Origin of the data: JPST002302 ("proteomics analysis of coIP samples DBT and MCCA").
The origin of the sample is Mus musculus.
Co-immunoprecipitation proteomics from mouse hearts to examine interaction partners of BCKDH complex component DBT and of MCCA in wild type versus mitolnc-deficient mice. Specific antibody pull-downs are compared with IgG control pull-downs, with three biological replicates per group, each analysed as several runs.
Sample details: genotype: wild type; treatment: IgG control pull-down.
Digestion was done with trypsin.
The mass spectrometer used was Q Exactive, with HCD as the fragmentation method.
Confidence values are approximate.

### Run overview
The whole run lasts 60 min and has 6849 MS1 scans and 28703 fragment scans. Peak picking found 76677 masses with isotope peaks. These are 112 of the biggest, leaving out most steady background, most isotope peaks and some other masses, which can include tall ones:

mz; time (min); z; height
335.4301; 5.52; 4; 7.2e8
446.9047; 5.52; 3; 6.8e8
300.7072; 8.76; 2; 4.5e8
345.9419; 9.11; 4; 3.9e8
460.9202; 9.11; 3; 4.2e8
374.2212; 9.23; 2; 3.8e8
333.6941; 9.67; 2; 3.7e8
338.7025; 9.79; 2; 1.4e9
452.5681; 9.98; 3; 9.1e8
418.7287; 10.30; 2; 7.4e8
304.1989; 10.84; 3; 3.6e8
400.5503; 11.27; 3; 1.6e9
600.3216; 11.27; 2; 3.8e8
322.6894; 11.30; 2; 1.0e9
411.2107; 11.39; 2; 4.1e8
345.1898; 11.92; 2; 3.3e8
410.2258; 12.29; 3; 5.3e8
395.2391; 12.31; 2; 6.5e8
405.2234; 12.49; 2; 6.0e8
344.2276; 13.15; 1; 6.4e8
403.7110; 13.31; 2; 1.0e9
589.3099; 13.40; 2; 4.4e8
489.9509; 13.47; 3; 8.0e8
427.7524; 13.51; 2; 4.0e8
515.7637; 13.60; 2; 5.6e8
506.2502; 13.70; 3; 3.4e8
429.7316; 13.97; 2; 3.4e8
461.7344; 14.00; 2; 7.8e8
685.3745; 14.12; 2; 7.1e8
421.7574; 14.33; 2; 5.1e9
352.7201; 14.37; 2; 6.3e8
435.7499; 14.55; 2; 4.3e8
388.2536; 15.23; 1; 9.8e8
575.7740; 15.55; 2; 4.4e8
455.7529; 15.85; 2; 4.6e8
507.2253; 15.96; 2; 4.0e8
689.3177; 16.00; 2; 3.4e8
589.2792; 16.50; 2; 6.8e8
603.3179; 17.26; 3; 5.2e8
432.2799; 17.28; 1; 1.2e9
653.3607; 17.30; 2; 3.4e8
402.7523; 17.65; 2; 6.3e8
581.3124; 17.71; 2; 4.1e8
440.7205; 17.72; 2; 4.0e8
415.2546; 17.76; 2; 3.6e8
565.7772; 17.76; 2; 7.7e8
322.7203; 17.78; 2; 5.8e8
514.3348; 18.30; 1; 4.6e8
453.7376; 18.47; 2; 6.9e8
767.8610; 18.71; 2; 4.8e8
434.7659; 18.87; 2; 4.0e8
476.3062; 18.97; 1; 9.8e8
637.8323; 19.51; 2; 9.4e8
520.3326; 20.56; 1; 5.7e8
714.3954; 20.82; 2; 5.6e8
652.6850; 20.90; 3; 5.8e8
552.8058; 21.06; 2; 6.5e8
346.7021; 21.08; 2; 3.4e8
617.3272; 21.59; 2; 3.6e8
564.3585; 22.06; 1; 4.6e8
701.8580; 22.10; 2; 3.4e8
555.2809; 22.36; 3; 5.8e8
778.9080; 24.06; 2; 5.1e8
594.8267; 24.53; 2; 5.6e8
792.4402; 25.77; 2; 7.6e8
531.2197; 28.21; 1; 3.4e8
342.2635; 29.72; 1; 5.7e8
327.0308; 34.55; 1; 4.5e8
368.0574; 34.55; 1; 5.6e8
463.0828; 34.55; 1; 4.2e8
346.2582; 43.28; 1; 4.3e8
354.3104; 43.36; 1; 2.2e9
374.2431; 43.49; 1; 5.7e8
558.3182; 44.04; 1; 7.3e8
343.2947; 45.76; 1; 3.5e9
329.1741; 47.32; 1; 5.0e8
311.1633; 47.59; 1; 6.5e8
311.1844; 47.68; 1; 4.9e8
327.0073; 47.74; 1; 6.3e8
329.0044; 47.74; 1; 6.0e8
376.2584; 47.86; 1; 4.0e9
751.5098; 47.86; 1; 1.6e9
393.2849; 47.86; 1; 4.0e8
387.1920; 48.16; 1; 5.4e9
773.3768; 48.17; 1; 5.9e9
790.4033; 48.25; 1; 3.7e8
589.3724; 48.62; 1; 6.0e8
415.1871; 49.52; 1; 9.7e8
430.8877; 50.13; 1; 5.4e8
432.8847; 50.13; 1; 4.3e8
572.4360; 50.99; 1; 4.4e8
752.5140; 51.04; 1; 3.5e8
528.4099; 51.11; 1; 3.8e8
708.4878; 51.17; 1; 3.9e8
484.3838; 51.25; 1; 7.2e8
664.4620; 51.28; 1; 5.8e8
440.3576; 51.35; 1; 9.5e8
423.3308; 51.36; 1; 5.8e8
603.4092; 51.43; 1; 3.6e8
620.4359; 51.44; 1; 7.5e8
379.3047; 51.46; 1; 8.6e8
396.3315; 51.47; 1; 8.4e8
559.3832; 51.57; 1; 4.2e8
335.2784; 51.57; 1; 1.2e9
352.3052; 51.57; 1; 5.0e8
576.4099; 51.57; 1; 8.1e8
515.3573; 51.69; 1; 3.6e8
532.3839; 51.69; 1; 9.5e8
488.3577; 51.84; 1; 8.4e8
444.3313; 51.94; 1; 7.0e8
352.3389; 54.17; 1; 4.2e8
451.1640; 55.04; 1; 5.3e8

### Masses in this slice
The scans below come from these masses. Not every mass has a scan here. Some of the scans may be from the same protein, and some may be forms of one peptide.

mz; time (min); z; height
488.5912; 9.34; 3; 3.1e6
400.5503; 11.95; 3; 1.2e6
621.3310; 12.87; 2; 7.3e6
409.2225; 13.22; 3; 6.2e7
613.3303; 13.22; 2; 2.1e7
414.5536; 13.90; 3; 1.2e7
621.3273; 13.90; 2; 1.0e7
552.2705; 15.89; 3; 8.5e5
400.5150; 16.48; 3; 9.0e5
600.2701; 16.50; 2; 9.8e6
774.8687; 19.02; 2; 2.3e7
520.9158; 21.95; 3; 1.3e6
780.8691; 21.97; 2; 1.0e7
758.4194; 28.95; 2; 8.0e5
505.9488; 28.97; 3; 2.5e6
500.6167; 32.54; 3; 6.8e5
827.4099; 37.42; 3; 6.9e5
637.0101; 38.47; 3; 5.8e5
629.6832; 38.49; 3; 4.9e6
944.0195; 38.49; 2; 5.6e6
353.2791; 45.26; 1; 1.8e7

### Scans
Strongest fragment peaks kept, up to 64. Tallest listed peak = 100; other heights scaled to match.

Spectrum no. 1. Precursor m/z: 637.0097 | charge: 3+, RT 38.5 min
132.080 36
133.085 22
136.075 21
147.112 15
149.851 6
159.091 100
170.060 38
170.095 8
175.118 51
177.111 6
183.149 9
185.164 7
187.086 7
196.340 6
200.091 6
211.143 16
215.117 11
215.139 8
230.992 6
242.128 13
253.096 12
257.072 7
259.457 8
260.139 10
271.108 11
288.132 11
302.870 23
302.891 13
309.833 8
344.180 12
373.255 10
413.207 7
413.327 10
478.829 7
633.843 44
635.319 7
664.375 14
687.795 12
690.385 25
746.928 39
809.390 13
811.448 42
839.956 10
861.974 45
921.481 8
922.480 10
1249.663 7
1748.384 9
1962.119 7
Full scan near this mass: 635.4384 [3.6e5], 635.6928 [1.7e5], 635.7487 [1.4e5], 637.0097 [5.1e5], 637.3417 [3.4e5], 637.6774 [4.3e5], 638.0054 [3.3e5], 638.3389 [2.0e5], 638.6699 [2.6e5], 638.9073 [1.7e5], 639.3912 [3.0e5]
Peptide call: WTELLPLIQQYEVVR plus a sodium ion in place of a proton (+21.982 Da), site not determined
Estimated probability: 0.90
Source protein: Ribonuclease inhibitor (Rnh1, Q91VI7)
Fragment ions: {"Y immonium": 136.075, "W immonium": 159.091, "y1": 175.118, "int(LP-CO)": 183.149, "int(LP)": 211.143, "a2": 260.139, "b2": 288.132, "int(TEL)": 344.180, "y3": 373.255, "y10++": 633.843, "y11++": 690.385, "y12++": 746.928, "y13++": 811.448, "y14++": 861.974, "y10-NH3": 1249.663}

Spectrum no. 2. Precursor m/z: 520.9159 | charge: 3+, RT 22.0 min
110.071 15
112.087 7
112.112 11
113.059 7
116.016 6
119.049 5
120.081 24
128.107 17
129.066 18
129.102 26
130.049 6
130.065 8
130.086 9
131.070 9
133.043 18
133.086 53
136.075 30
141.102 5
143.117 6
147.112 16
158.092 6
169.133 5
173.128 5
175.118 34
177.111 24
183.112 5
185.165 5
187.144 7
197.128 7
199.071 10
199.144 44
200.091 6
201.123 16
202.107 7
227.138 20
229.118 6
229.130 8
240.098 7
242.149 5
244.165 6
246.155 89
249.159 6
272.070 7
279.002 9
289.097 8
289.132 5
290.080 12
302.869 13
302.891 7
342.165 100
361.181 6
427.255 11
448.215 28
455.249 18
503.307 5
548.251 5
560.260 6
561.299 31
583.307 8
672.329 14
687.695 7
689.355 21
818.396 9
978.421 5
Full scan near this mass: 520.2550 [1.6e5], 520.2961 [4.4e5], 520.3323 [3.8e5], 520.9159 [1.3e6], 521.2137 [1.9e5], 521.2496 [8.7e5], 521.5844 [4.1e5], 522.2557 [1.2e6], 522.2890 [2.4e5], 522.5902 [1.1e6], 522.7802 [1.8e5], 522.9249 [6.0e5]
Peptide call: [Delta:H(2)C(2)]-SLDIQC[Carbamidomethyl]EQLSDAR
Estimated probability: 0.85
Also possible: other 0.15
Source protein: Ribonuclease inhibitor (Rnh1, Q91VI7)
Fragment ions: {"R-NH3 immonium": 112.087, "C(cam) immonium": 133.043, "y1-NH3": 158.092, "int(LS-CO)": 173.128, "y1": 175.118, "int(LS-H2O)": 183.112, "a2": 199.144, "int(LS)": 201.123, "b2": 227.138, "int(LD)": 229.118, "y2-NH3": 229.130, "int(IQ)": 242.149, "y2": 246.155, "int(C[Carbamidomethyl]E-H2O)": 272.070, "int(QC[Carbamidomethyl])": 289.097, "int(C[Carbamidomethyl]E)": 290.080, "b3": 342.165, "y3": 361.181, "a4": 427.255, "y4": 448.215, "b4": 455.249, "y5": 561.299, "b5": 583.307, "y6-NH3": 672.329, "y6": 689.355, "y7": 818.396, "y8": 978.421}

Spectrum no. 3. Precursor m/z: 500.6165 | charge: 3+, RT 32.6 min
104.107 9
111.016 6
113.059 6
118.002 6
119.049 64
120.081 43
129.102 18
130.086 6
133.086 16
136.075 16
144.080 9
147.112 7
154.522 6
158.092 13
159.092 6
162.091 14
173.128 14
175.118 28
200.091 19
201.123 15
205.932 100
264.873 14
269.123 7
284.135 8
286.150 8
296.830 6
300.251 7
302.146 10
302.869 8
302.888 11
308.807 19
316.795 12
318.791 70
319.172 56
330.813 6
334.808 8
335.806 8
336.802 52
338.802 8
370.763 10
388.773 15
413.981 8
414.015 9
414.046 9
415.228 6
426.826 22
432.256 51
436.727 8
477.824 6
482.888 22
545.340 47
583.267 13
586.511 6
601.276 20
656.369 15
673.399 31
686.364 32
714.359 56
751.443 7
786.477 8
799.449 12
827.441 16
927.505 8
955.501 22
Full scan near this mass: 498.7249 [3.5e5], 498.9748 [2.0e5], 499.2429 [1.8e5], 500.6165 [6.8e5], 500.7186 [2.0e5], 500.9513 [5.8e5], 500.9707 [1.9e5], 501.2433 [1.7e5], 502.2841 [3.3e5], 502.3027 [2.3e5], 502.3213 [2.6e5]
Peptide call: ERPMSLLQLLGSR
Estimated probability: 0.99
Source protein: Solute carrier family 2, facilitated glucose transporter member 4 (Slc2a4, P14142)
Fragment ions: {"y1-NH3": 158.092, "y1": 175.118, "b2-NH3": 269.123, "b2": 286.150, "y3-NH3": 302.146, "y3": 319.172, "y4-NH3": 415.228, "y4": 432.256, "y5": 545.340, "b5-H2O": 583.267, "b5": 601.276, "y6-NH3": 656.369, "y6": 673.399, "a6": 686.364, "b6": 714.359, "y7": 786.477, "a7": 799.449, "b7": 827.441, "a8": 927.505, "b8": 955.501}

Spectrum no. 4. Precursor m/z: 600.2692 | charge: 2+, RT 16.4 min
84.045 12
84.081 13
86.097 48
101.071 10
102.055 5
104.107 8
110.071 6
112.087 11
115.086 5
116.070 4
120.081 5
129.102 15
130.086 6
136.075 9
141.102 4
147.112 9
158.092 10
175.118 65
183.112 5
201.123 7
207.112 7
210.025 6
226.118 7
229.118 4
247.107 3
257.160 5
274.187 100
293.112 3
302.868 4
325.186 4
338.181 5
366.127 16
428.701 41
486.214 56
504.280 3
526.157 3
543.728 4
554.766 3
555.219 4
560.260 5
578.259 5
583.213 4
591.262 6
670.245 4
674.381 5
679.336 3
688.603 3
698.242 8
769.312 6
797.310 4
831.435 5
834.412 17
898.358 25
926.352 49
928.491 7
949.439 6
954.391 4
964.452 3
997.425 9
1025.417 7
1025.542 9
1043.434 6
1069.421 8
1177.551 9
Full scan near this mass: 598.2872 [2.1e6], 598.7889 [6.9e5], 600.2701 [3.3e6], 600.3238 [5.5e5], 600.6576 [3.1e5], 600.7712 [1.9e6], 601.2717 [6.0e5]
Peptide call: LDDC[Carbamidomethyl]GLTEVR plus a sodium ion in place of a proton (+21.982 Da), site not determined
Estimated probability: 0.90
Source protein: Ribonuclease inhibitor (Rnh1, Q91VI7)
Fragment ions: {"E-H2O immonium": 84.045, "L/I immonium": 86.097, "E immonium": 102.055, "R-NH3 immonium": 112.087, "y1-NH3": 158.092, "y1": 175.118, "a2": 201.123, "b2": 229.118, "y2-NH3": 257.160, "y2": 274.187, "b3": 366.127, "y8++": 486.214, "y4": 504.280, "b4": 526.157, "y9++": 543.728, "p-H2O++": 591.262, "y6": 674.381, "a7": 769.312, "b7": 797.310, "y7": 834.412, "a8": 898.358, "b8": 926.352, "y8-NH3": 954.391, "a9": 997.425, "b9": 1025.417, "y9-NH3": 1069.421}

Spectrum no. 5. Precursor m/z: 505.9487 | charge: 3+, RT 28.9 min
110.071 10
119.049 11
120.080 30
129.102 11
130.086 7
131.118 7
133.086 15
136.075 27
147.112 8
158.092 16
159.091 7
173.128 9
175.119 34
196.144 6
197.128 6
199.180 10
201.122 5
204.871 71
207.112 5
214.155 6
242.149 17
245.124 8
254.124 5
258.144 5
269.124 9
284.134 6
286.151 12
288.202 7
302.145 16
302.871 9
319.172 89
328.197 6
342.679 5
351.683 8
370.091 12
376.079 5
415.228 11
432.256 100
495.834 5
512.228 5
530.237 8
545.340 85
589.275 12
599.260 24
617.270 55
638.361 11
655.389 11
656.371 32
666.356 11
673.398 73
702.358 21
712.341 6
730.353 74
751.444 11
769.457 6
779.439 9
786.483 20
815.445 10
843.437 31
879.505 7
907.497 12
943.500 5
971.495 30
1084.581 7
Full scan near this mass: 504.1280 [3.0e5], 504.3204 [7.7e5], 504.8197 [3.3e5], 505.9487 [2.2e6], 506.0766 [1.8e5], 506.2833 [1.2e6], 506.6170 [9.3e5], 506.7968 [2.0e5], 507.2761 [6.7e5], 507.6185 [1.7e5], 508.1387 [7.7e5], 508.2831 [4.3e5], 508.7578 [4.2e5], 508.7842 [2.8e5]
Relative to scan 3, this peptide measures about 16.00 Da heavier. Shared peaks include that scan's b2, y1, y3, y4, y5, y6 and y7. Shifted by that mass: scan 3's b5 to 617.270, b6 to 730.353, b7 to 843.437, b8 to 971.495.
Peptide call: ERPM[Oxidation]SLLQLLGSR
Estimated probability: 0.99
Source protein: Solute carrier family 2, facilitated glucose transporter member 4 (Slc2a4, P14142)
Fragment ions: {"y1-NH3": 158.092, "int(SL-CO)": 173.128, "y1": 175.119, "int(SL)": 201.122, "int(LQ-CO)": 214.155, "int(LQ)": 242.149, "y2-NH3": 245.124, "int(LGS)": 258.144, "b2-NH3": 269.124, "b2": 286.151, "y3-NH3": 302.145, "y3": 319.172, "y6-H2O++": 328.197, "y4-NH3": 415.228, "y4": 432.256, "b4-H2O": 512.228, "b4": 530.237, "y5": 545.340, "a5": 589.275, "b5-H2O": 599.260, "b5": 617.270, "y6-H2O": 655.389, "y6-NH3": 656.371, "b6-CH4SO": 666.356, "y6": 673.398, "a6": 702.358, "b6-H2O": 712.341, "b6": 730.353, "y7-NH3": 769.457, "b7-CH4SO": 779.439, "y7": 786.483, "a7": 815.445, "b7": 843.437, "b8-CH4SO": 907.497, "a8": 943.500, "b8": 971.495, "b9": 1084.581}

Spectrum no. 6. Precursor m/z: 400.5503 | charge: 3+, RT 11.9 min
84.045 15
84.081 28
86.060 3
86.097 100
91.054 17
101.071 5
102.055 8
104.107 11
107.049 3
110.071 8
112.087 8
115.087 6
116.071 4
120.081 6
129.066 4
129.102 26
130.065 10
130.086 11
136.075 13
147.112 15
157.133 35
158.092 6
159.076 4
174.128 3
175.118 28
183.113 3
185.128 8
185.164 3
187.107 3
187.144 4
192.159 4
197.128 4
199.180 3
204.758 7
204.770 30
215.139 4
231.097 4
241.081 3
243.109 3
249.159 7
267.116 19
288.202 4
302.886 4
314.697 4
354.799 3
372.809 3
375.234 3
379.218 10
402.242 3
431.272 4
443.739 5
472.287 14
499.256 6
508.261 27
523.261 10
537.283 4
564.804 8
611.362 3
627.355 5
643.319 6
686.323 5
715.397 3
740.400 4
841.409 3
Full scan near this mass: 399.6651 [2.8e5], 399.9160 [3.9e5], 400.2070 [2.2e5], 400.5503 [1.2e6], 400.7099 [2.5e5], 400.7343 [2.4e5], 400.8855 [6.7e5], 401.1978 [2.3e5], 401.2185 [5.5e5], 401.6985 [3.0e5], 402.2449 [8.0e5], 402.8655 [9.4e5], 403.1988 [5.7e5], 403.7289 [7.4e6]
Peptide call: ALEEERPSLR
Estimated probability: 0.99
Source protein: Ribonuclease inhibitor (Rnh1, Q91VI7)
Fragment ions: {"E-H2O immonium": 84.045, "L/I immonium": 86.097, "E immonium": 102.055, "R-NH3 immonium": 112.087, "a2": 157.133, "y1-NH3": 158.092, "y1": 175.118, "b2": 185.128, "y2": 288.202, "y5++": 314.697, "y3": 375.234, "y6++": 379.218, "y7++": 443.739, "y4": 472.287, "y8-H2O++": 499.256, "y8++": 508.261, "y9++": 564.804, "y5-NH3": 611.362, "y6-NH3": 740.400}

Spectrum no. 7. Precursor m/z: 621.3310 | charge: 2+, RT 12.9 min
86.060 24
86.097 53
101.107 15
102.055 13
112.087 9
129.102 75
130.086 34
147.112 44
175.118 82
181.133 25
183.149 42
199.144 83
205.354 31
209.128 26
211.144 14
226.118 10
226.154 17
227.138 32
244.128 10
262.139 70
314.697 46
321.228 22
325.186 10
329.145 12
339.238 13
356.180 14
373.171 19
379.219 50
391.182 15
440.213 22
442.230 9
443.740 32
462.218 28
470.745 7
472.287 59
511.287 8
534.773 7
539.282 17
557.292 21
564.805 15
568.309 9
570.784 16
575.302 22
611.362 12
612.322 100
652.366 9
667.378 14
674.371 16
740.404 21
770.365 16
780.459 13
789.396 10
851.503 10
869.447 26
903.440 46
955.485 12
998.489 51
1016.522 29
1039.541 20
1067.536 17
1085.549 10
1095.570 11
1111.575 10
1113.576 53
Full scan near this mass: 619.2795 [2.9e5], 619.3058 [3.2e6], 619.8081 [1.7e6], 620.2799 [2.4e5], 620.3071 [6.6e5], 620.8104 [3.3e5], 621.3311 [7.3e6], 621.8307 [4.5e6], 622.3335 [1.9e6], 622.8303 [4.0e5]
Against scan 6, the neutral mass is about 42.02 Da heavier. Recurring here: that scan's y1, y4, y5++, y6++, y7++ and y9++.
Peptide call: [Acetyl]-ALEEERPSLR
Estimated probability: 0.85
Also possible: other 0.15
Source protein: Ribonuclease inhibitor (Rnh1, Q91VI7)
Fragment ions: {"a1": 86.060, "L/I immonium": 86.097, "E immonium": 102.055, "R-NH3 immonium": 112.087, "y1": 175.118, "a2": 199.144, "b2-H2O": 209.128, "b2": 227.138, "y5++": 314.697, "b3": 356.180, "y6++": 379.219, "y7++": 443.740, "y4": 472.287, "y9++": 564.805, "y5-NH3": 611.362, "p-H2O++": 612.322, "y6-NH3": 740.404, "b6": 770.365, "y7-NH3": 869.447, "y8-NH3": 998.489, "a9": 1039.541, "b9": 1067.536, "y9-NH3": 1111.575}

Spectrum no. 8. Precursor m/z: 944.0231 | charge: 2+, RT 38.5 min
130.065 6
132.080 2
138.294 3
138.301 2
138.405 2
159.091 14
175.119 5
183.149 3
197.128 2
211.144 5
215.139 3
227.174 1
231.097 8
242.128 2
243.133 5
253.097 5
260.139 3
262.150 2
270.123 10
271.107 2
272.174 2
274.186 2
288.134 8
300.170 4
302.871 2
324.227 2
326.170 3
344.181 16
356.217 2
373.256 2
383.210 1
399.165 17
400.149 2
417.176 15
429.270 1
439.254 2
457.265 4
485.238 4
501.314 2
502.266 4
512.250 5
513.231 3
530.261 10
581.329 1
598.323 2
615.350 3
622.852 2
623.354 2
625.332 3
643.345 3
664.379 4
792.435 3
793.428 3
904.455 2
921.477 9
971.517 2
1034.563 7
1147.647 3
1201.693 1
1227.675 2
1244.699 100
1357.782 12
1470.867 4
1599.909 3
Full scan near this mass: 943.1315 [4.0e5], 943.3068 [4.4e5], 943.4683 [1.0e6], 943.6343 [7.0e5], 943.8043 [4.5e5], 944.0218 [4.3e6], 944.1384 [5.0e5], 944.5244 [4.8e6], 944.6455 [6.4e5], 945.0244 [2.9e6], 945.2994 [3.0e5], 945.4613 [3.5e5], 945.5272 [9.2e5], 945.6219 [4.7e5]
Against scan 1, the neutral mass is about 21.98 Da lighter. Shared peaks include scan 1's b2, y1 and y3. Shifted by that mass, divided by the ion's charge: that scan's y10++ to 622.852.
Peptide call: WTELLPLIQQYEVVR
Estimated probability: 0.99
Source protein: Ribonuclease inhibitor (Rnh1, Q91VI7)
Fragment ions: {"W immonium": 159.091, "y1": 175.119, "int(LP-CO)": 183.149, "int(LP)": 211.144, "int(EL-CO)": 215.139, "int(LL)": 227.174, "int(TE)": 231.097, "int(EL)": 243.133, "a2": 260.139, "b2-H2O": 270.123, "y2": 274.186, "b2": 288.134, "int(LLP)": 324.227, "int(TEL-H2O)": 326.170, "int(TEL)": 344.181, "int(ELL)": 356.217, "y3": 373.256, "b3-H2O": 399.165, "b3": 417.176, "int(TELL)": 457.265, "a4": 502.266, "b4-H2O": 512.250, "b4": 530.261, "a5": 615.350, "y10++": 622.852, "y10++ isotope": 623.354, "b5-H2O": 625.332, "b5": 643.345, "y7-NH3": 904.455, "y7": 921.477, "y8": 1034.563, "y9": 1147.647, "y10-NH3": 1227.675, "y10": 1244.699, "y11": 1357.782, "y12": 1470.867, "y13": 1599.909}

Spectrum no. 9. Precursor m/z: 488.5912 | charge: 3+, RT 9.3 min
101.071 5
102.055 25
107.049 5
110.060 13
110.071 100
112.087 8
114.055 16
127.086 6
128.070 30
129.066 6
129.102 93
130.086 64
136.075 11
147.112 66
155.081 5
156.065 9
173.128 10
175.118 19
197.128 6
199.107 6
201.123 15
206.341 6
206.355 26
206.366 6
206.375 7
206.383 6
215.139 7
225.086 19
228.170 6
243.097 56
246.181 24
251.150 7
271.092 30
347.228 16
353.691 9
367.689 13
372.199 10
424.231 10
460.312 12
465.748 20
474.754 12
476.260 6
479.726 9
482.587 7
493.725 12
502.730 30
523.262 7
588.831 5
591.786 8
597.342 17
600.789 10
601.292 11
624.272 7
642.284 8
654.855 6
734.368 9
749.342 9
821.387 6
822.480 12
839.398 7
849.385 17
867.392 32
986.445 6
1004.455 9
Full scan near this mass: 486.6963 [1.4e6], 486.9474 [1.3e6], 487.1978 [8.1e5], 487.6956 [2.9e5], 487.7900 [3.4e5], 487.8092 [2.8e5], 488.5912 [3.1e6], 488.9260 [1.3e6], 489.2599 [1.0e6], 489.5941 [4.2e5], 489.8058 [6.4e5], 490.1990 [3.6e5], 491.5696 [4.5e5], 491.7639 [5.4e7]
Peptide call: [Delta:H(2)C(2)]-EDSQRPGAHLTVK
Estimated probability: 0.90
Source protein: Heterogeneous nuclear ribonucleoprotein A1 (Hnrnpa1, P49312)
Fragment ions: {"Q immonium": 101.071, "E immonium": 102.055, "H immonium": 110.071, "R-NH3 immonium": 112.087, "int(PG-CO)": 127.086, "a1": 128.070, "int(GA)": 129.066, "y1-H2O": 129.102, "y1-NH3": 130.086, "y1": 147.112, "int(PG)": 155.081, "b1": 156.065, "int(TV-CO)": 173.128, "int(LT-H2O)": 197.128, "int(TV)": 201.123, "int(LT)": 215.139, "y2-H2O": 228.170, "a2": 243.097, "y2": 246.181, "int(HL)": 251.150, "b2": 271.092, "y3": 347.228, "int(SQR)": 372.199, "y4": 460.312, "int(PGAHL)": 476.260, "p-H2O+++": 482.587, "b9-H2O++": 493.725, "b9++": 502.730, "y11-NH3++": 588.831, "y11++": 597.342, "b11-H2O++": 600.789, "b11-H2O++ isotope": 601.292, "b5-H2O": 624.272, "b5": 642.284, "y12++": 654.855, "y8": 822.480, "a8": 839.398, "b8-H2O": 849.385, "b8": 867.392, "b9-H2O": 986.445, "b9": 1004.455}

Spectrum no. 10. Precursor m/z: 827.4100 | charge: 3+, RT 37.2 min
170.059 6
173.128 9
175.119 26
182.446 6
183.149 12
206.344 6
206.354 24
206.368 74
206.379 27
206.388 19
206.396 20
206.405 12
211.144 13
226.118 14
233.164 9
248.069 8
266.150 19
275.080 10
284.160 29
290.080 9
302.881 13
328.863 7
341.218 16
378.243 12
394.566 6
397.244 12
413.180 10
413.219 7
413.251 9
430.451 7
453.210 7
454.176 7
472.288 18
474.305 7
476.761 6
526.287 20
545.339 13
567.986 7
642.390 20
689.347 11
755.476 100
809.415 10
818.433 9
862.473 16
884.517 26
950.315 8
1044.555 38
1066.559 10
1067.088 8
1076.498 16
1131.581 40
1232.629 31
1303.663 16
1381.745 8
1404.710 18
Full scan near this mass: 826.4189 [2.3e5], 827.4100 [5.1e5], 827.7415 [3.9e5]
Peptide call: [Acetyl]-LQLEYC[Carbamidomethyl]NLTATSC[Carbamidomethyl]EPLASVLR
Estimated probability: 0.85
Also possible: other 0.15
Source protein: Ribonuclease inhibitor (Rnh1, Q91VI7)
Fragment ions: {"y1": 175.119, "int(PL-CO)": 183.149, "int(PL)": 211.144, "int(SC[Carbamidomethyl])": 248.069, "b2-H2O": 266.150, "int(C[Carbamidomethyl]N)": 275.080, "b2": 284.160, "int(C[Carbamidomethyl]E)": 290.080, "y7++": 378.243, "b3": 397.244, "y4": 474.305, "b4": 526.287, "y5": 545.339, "b5": 689.347, "y7": 755.476, "y8": 884.517, "y9": 1044.555, "b8": 1076.498, "y10": 1131.581, "y11": 1232.629, "y12": 1303.663, "y13": 1404.710}

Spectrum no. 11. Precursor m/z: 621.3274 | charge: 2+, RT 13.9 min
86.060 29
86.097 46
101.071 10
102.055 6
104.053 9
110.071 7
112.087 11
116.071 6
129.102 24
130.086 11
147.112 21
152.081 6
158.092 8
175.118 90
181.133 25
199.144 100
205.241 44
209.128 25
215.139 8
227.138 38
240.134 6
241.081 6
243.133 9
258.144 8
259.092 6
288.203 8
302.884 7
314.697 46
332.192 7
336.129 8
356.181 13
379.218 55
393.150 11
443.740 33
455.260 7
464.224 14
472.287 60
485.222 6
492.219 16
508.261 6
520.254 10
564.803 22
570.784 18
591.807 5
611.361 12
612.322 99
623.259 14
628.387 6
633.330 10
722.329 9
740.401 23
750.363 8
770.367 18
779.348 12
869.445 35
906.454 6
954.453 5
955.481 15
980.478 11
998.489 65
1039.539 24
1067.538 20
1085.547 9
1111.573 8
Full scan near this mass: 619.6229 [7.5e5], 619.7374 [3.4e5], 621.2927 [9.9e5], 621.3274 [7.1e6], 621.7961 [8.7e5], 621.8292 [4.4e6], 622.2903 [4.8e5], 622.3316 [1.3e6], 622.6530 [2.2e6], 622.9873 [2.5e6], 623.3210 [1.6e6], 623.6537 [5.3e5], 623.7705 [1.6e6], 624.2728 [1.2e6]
The same precursor as scan 7. The peaks in common include scan 7's b6, b9, y1, y4, y5++, y6++, y7++ and y9++.
Peptide call: [Acetyl]-ALEEERPSLR
Estimated probability: 0.85
Also possible: other 0.15
Source protein: Ribonuclease inhibitor (Rnh1, Q91VI7)
Fragment ions: {"a1": 86.060, "L/I immonium": 86.097, "E immonium": 102.055, "R-NH3 immonium": 112.087, "y1-NH3": 158.092, "y1": 175.118, "a2": 199.144, "b2-H2O": 209.128, "int(LE-CO)": 215.139, "b2": 227.138, "int(EE-H2O)": 241.081, "int(LE)": 243.133, "int(EE)": 259.092, "y2": 288.203, "y5++": 314.697, "b3": 356.181, "y6++": 379.218, "y7++": 443.740, "y4-NH3": 455.260, "y4": 472.287, "b4": 485.222, "y8++": 508.261, "y9++": 564.803, "y5-NH3": 611.361, "p-H2O++": 612.322, "y5": 628.387, "y6-NH3": 740.401, "b6": 770.367, "y7-NH3": 869.445, "b8": 954.453, "y8-NH3": 998.489, "a9": 1039.539, "b9": 1067.538, "y9-NH3": 1111.573}

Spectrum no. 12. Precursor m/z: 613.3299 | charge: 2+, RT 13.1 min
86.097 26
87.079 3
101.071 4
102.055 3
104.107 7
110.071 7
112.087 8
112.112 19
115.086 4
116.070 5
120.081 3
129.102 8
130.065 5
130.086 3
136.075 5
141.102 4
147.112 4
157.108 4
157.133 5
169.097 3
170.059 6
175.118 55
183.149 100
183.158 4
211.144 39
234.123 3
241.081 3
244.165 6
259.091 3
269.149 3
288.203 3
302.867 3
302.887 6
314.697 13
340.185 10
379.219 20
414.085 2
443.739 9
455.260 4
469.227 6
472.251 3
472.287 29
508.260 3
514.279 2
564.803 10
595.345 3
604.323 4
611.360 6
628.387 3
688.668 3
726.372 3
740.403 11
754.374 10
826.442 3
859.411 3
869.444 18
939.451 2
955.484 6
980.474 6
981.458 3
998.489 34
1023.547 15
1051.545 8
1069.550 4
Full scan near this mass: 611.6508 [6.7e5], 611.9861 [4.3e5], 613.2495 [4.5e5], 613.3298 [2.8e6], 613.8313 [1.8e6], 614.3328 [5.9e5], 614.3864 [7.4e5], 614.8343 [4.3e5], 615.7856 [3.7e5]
Compared with scan 6, this peptide measures about 26.02 Da heavier. Recurring here: scan 6's y1, y2, y4, y5++, y6++, y7++, y8++ and y9++. Moved by the same mass: that scan's b2 to 211.144.
Peptide call: [Delta:H(2)C(2)]-ALEEERPSLR
Estimated probability: 0.85
Also possible: other 0.15
Source protein: Ribonuclease inhibitor (Rnh1, Q91VI7)
Fragment ions: {"L/I immonium": 86.097, "E immonium": 102.055, "R-NH3 immonium": 112.087, "y1-H2O": 157.108, "y1": 175.118, "a2": 183.149, "b2": 211.144, "int(EE-H2O)": 241.081, "int(EE)": 259.091, "y2": 288.203, "y5++": 314.697, "b3": 340.185, "y6++": 379.219, "y7++": 443.739, "y4-NH3": 455.260, "b4": 469.227, "y4": 472.287, "y8++": 508.260, "y9++": 564.803, "p-H2O++": 604.323, "y5-NH3": 611.360, "y5": 628.387, "a6": 726.372, "y6-NH3": 740.403, "b6": 754.374, "y7-NH3": 869.444, "y8-NH3": 998.489, "a9": 1023.547, "b9": 1051.545}

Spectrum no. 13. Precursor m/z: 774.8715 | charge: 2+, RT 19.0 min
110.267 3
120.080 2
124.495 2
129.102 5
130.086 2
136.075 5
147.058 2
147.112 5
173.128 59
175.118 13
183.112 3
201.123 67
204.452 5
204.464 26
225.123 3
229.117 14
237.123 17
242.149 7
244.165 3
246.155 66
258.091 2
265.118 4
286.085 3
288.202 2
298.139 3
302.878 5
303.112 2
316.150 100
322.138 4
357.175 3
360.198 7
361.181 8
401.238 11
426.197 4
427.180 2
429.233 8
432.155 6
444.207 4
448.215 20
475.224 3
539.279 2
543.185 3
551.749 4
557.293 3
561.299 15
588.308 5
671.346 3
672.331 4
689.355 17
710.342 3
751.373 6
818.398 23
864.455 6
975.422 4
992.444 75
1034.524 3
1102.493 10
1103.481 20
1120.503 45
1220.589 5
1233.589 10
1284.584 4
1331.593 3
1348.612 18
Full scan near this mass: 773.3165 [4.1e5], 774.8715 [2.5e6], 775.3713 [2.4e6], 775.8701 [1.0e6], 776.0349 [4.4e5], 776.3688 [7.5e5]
Compared with scan 2, this peptide measures about 12.00 Da lighter. Recurring here: scan 2's y1, y2, y3, y4, y5, y6 and y7.
Peptide call: SLDIQC[Propionamide]EQLSDAR
Estimated probability: 0.90
Source protein: Ribonuclease inhibitor (Rnh1, Q91VI7)
Fragment ions: {"a2": 173.128, "y1": 175.118, "b2-H2O": 183.112, "b2": 201.123, "int(LD)": 229.117, "int(IQ)": 242.149, "y2": 246.155, "b3-H2O": 298.139, "int(QC[Propionamide])": 303.112, "b3": 316.150, "int(DIQ)": 357.175, "y3": 361.181, "a4": 401.238, "b4": 429.233, "int(QC[Propionamide]E)": 432.155, "int(QLSD)": 444.207, "y4": 448.215, "b5-H2O": 539.279, "y9-H2O++": 551.749, "b5": 557.293, "y5": 561.299, "y6-H2O": 671.346, "y6-NH3": 672.331, "y6": 689.355, "y7": 818.398, "y8-NH3": 975.422, "y8": 992.444, "y9-H2O": 1102.493, "y9-NH3": 1103.481, "y9": 1120.503, "y10": 1233.589, "y11-NH3": 1331.593, "y11": 1348.612}

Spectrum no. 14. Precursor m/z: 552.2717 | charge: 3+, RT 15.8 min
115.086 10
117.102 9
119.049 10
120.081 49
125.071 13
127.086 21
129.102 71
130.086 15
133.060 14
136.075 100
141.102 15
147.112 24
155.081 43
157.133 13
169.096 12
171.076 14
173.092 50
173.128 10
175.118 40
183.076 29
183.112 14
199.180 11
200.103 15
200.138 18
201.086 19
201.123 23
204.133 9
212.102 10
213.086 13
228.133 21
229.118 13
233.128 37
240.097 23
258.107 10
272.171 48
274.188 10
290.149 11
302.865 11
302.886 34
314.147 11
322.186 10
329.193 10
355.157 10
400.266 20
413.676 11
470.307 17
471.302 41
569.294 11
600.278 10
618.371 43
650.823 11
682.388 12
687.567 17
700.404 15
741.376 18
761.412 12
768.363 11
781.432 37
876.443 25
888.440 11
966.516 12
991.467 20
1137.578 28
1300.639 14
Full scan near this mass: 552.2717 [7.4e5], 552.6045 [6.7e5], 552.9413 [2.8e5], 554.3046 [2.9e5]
Peptide call: [Delta:H(2)C(2)]-SSGPYGGGGQYFAKPR
Estimated probability: 0.90
Source protein: Heterogeneous nuclear ribonucleoprotein A1 (Hnrnpa1, P49312)
Fragment ions: {"F immonium": 120.081, "int(GP-CO)": 127.086, "Y immonium": 136.075, "int(GP)": 155.081, "a2": 173.092, "y1": 175.118, "b2-H2O": 183.076, "int(AK)": 200.138, "b2": 201.086, "b3-H2O": 240.097, "b3": 258.107, "y2": 272.171, "b4": 355.157, "y3": 400.266, "y4": 471.302, "y11++": 569.294, "y5": 618.371, "y12++": 650.823, "y6": 781.432, "y8": 966.516, "y11": 1137.578, "y12": 1300.639}

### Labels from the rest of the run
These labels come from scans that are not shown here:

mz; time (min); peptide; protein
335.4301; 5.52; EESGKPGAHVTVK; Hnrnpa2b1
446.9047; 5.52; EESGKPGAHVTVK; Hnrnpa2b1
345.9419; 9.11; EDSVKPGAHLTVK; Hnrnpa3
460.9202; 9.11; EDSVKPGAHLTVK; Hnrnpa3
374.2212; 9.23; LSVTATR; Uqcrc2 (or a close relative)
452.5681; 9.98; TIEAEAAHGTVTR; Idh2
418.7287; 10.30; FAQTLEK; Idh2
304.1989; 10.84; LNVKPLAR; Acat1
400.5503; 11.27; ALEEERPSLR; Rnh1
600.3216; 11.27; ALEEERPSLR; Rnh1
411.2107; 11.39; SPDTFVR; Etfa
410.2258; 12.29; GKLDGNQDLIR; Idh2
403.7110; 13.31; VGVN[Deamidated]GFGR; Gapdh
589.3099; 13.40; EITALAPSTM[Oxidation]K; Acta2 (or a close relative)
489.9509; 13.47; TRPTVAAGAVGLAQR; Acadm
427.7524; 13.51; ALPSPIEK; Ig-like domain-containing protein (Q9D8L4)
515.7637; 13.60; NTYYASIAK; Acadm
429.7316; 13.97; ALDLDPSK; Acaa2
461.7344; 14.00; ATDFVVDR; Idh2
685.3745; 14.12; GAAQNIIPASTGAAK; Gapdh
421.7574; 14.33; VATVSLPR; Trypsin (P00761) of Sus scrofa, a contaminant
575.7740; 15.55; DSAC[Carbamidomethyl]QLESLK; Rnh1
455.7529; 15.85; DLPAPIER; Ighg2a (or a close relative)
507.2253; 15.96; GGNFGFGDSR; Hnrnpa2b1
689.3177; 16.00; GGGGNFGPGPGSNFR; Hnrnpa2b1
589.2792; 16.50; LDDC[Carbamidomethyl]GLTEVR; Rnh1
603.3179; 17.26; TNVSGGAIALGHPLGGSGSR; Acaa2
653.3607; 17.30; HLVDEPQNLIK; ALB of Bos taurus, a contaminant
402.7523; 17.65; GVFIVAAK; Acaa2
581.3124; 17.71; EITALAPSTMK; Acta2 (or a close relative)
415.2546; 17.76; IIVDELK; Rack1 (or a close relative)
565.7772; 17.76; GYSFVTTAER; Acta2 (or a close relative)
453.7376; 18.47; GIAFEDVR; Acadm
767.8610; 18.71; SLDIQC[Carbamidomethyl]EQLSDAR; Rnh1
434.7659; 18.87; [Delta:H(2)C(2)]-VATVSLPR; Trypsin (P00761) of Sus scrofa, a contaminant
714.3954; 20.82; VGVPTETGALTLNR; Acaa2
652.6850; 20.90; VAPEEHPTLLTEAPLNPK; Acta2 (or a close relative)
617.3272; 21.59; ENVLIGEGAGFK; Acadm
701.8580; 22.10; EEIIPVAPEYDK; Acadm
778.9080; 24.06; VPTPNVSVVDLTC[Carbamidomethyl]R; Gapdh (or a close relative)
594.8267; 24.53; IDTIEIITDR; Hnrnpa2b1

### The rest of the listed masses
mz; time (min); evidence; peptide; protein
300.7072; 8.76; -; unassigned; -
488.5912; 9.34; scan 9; [Delta:H(2)C(2)]-EDSQRPGAHLTVK; Hnrnpa1
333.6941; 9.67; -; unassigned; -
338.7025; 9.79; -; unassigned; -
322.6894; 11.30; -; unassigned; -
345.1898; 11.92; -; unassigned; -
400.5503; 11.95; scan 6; ALEEERPSLR; Rnh1
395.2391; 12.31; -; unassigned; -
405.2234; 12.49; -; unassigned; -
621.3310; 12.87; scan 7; [Acetyl]-ALEEERPSLR; Rnh1
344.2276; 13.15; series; likely an ethoxylated polymer, in a series with steps of C2H4O; -
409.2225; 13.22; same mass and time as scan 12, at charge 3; [Delta:H(2)C(2)]-ALEEERPSLR; Rnh1
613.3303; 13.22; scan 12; [Delta:H(2)C(2)]-ALEEERPSLR; Rnh1
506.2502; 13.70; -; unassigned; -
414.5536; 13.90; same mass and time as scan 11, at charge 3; [Acetyl]-ALEEERPSLR; Rnh1
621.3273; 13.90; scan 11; [Acetyl]-ALEEERPSLR; Rnh1
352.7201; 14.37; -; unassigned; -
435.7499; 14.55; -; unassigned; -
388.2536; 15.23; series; likely an ethoxylated polymer, in a series with steps of C2H4O; -
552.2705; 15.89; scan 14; [Delta:H(2)C(2)]-SSGPYGGGGQYFAKPR; Hnrnpa1
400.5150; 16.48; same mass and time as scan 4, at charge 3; LDDC[Carbamidomethyl]GLTEVR with a sodium ion in place of a proton (+21.982 Da) (unlocalised); Rnh1
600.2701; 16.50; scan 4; LDDC[Carbamidomethyl]GLTEVR with a sodium ion in place of a proton (+21.982 Da); the site is not settled; Rnh1
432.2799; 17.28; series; likely an ethoxylated polymer, in a series with steps of C2H4O; -
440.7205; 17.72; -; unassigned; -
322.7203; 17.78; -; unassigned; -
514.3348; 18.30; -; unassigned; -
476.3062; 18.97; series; likely an ethoxylated polymer, in a series with steps of C2H4O; -
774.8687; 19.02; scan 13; SLDIQC[Propionamide]EQLSDAR; Rnh1
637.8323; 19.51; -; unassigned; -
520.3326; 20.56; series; likely an ethoxylated polymer, in a series with steps of C2H4O; -
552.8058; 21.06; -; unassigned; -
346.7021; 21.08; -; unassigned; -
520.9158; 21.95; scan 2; [Delta:H(2)C(2)]-SLDIQC[Carbamidomethyl]EQLSDAR; Rnh1
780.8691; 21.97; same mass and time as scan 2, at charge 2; [Delta:H(2)C(2)]-SLDIQC[Carbamidomethyl]EQLSDAR; Rnh1
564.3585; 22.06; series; likely an ethoxylated polymer, in a series with steps of C2H4O; -
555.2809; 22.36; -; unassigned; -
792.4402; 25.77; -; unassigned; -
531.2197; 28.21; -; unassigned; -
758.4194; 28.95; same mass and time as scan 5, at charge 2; ERPM[Oxidation]SLLQLLGSR; Slc2a4
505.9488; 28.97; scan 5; ERPM[Oxidation]SLLQLLGSR; Slc2a4
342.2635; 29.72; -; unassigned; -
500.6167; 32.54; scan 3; ERPMSLLQLLGSR; Slc2a4
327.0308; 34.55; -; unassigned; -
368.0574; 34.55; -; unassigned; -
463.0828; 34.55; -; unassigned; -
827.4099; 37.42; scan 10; [Acetyl]-LQLEYC[Carbamidomethyl]NLTATSC[Carbamidomethyl]EPLASVLR; Rnh1
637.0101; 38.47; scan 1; WTELLPLIQQYEVVR with a sodium ion in place of a proton (+21.982 Da); the site is not settled; Rnh1
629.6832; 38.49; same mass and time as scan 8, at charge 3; WTELLPLIQQYEVVR; Rnh1
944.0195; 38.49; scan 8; WTELLPLIQQYEVVR; Rnh1
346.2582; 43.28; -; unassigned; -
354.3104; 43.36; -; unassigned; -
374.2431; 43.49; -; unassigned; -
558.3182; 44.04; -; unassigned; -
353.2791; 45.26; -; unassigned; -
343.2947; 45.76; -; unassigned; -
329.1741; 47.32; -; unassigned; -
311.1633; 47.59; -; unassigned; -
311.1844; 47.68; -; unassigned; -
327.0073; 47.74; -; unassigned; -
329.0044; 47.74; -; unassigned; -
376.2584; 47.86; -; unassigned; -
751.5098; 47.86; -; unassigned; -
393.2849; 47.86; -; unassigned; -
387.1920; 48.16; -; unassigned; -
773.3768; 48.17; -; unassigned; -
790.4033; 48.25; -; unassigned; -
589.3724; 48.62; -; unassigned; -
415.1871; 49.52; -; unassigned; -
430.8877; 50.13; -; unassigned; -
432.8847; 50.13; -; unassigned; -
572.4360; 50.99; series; likely an ethoxylated polymer, in a series with steps of C2H4O; -
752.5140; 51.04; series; likely an ethoxylated polymer, in a series with steps of C2H4O; -
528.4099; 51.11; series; likely an ethoxylated polymer, in a series with steps of C2H4O; -
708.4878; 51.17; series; likely an ethoxylated polymer, in a series with steps of C2H4O; -
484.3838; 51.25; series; likely an ethoxylated polymer, in a series with steps of C2H4O; -
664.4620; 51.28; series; likely an ethoxylated polymer, in a series with steps of C2H4O; -
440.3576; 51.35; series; likely an ethoxylated polymer, in a series with steps of C2H4O; -
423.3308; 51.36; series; likely an ethoxylated polymer, in a series with steps of C2H4O; -
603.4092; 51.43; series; likely an ethoxylated polymer, in a series with steps of C2H4O; -
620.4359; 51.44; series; likely an ethoxylated polymer, in a series with steps of C2H4O; -
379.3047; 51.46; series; likely an ethoxylated polymer, in a series with steps of C2H4O; -
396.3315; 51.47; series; likely an ethoxylated polymer, in a series with steps of C2H4O; -
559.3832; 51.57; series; likely an ethoxylated polymer, in a series with steps of C2H4O; -
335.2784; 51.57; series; likely an ethoxylated polymer, in a series with steps of C2H4O; -
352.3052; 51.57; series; likely an ethoxylated polymer, in a series with steps of C2H4O; -
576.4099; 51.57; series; likely an ethoxylated polymer, in a series with steps of C2H4O; -
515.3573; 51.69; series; likely an ethoxylated polymer, in a series with steps of C2H4O; -
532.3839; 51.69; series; likely an ethoxylated polymer, in a series with steps of C2H4O; -
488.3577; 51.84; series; likely an ethoxylated polymer, in a series with steps of C2H4O; -
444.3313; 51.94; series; likely an ethoxylated polymer, in a series with steps of C2H4O; -
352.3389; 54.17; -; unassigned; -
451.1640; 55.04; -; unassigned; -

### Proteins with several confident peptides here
- Scans 1, 2, 4, 6, 7, 8, 10, 11, 12 and 13: 5 peptides of Ribonuclease inhibitor (Rnh1, Q91VI7). These scans cover residues 2-39, 142-162 and 444-453 of its 456 residues.
- Scans 9 and 14: 2 peptides of Heterogeneous nuclear ribonucleoprotein A1 (Hnrnpa1, P49312). These scans cover residues 93-105 and 285-300 of its 320 residues.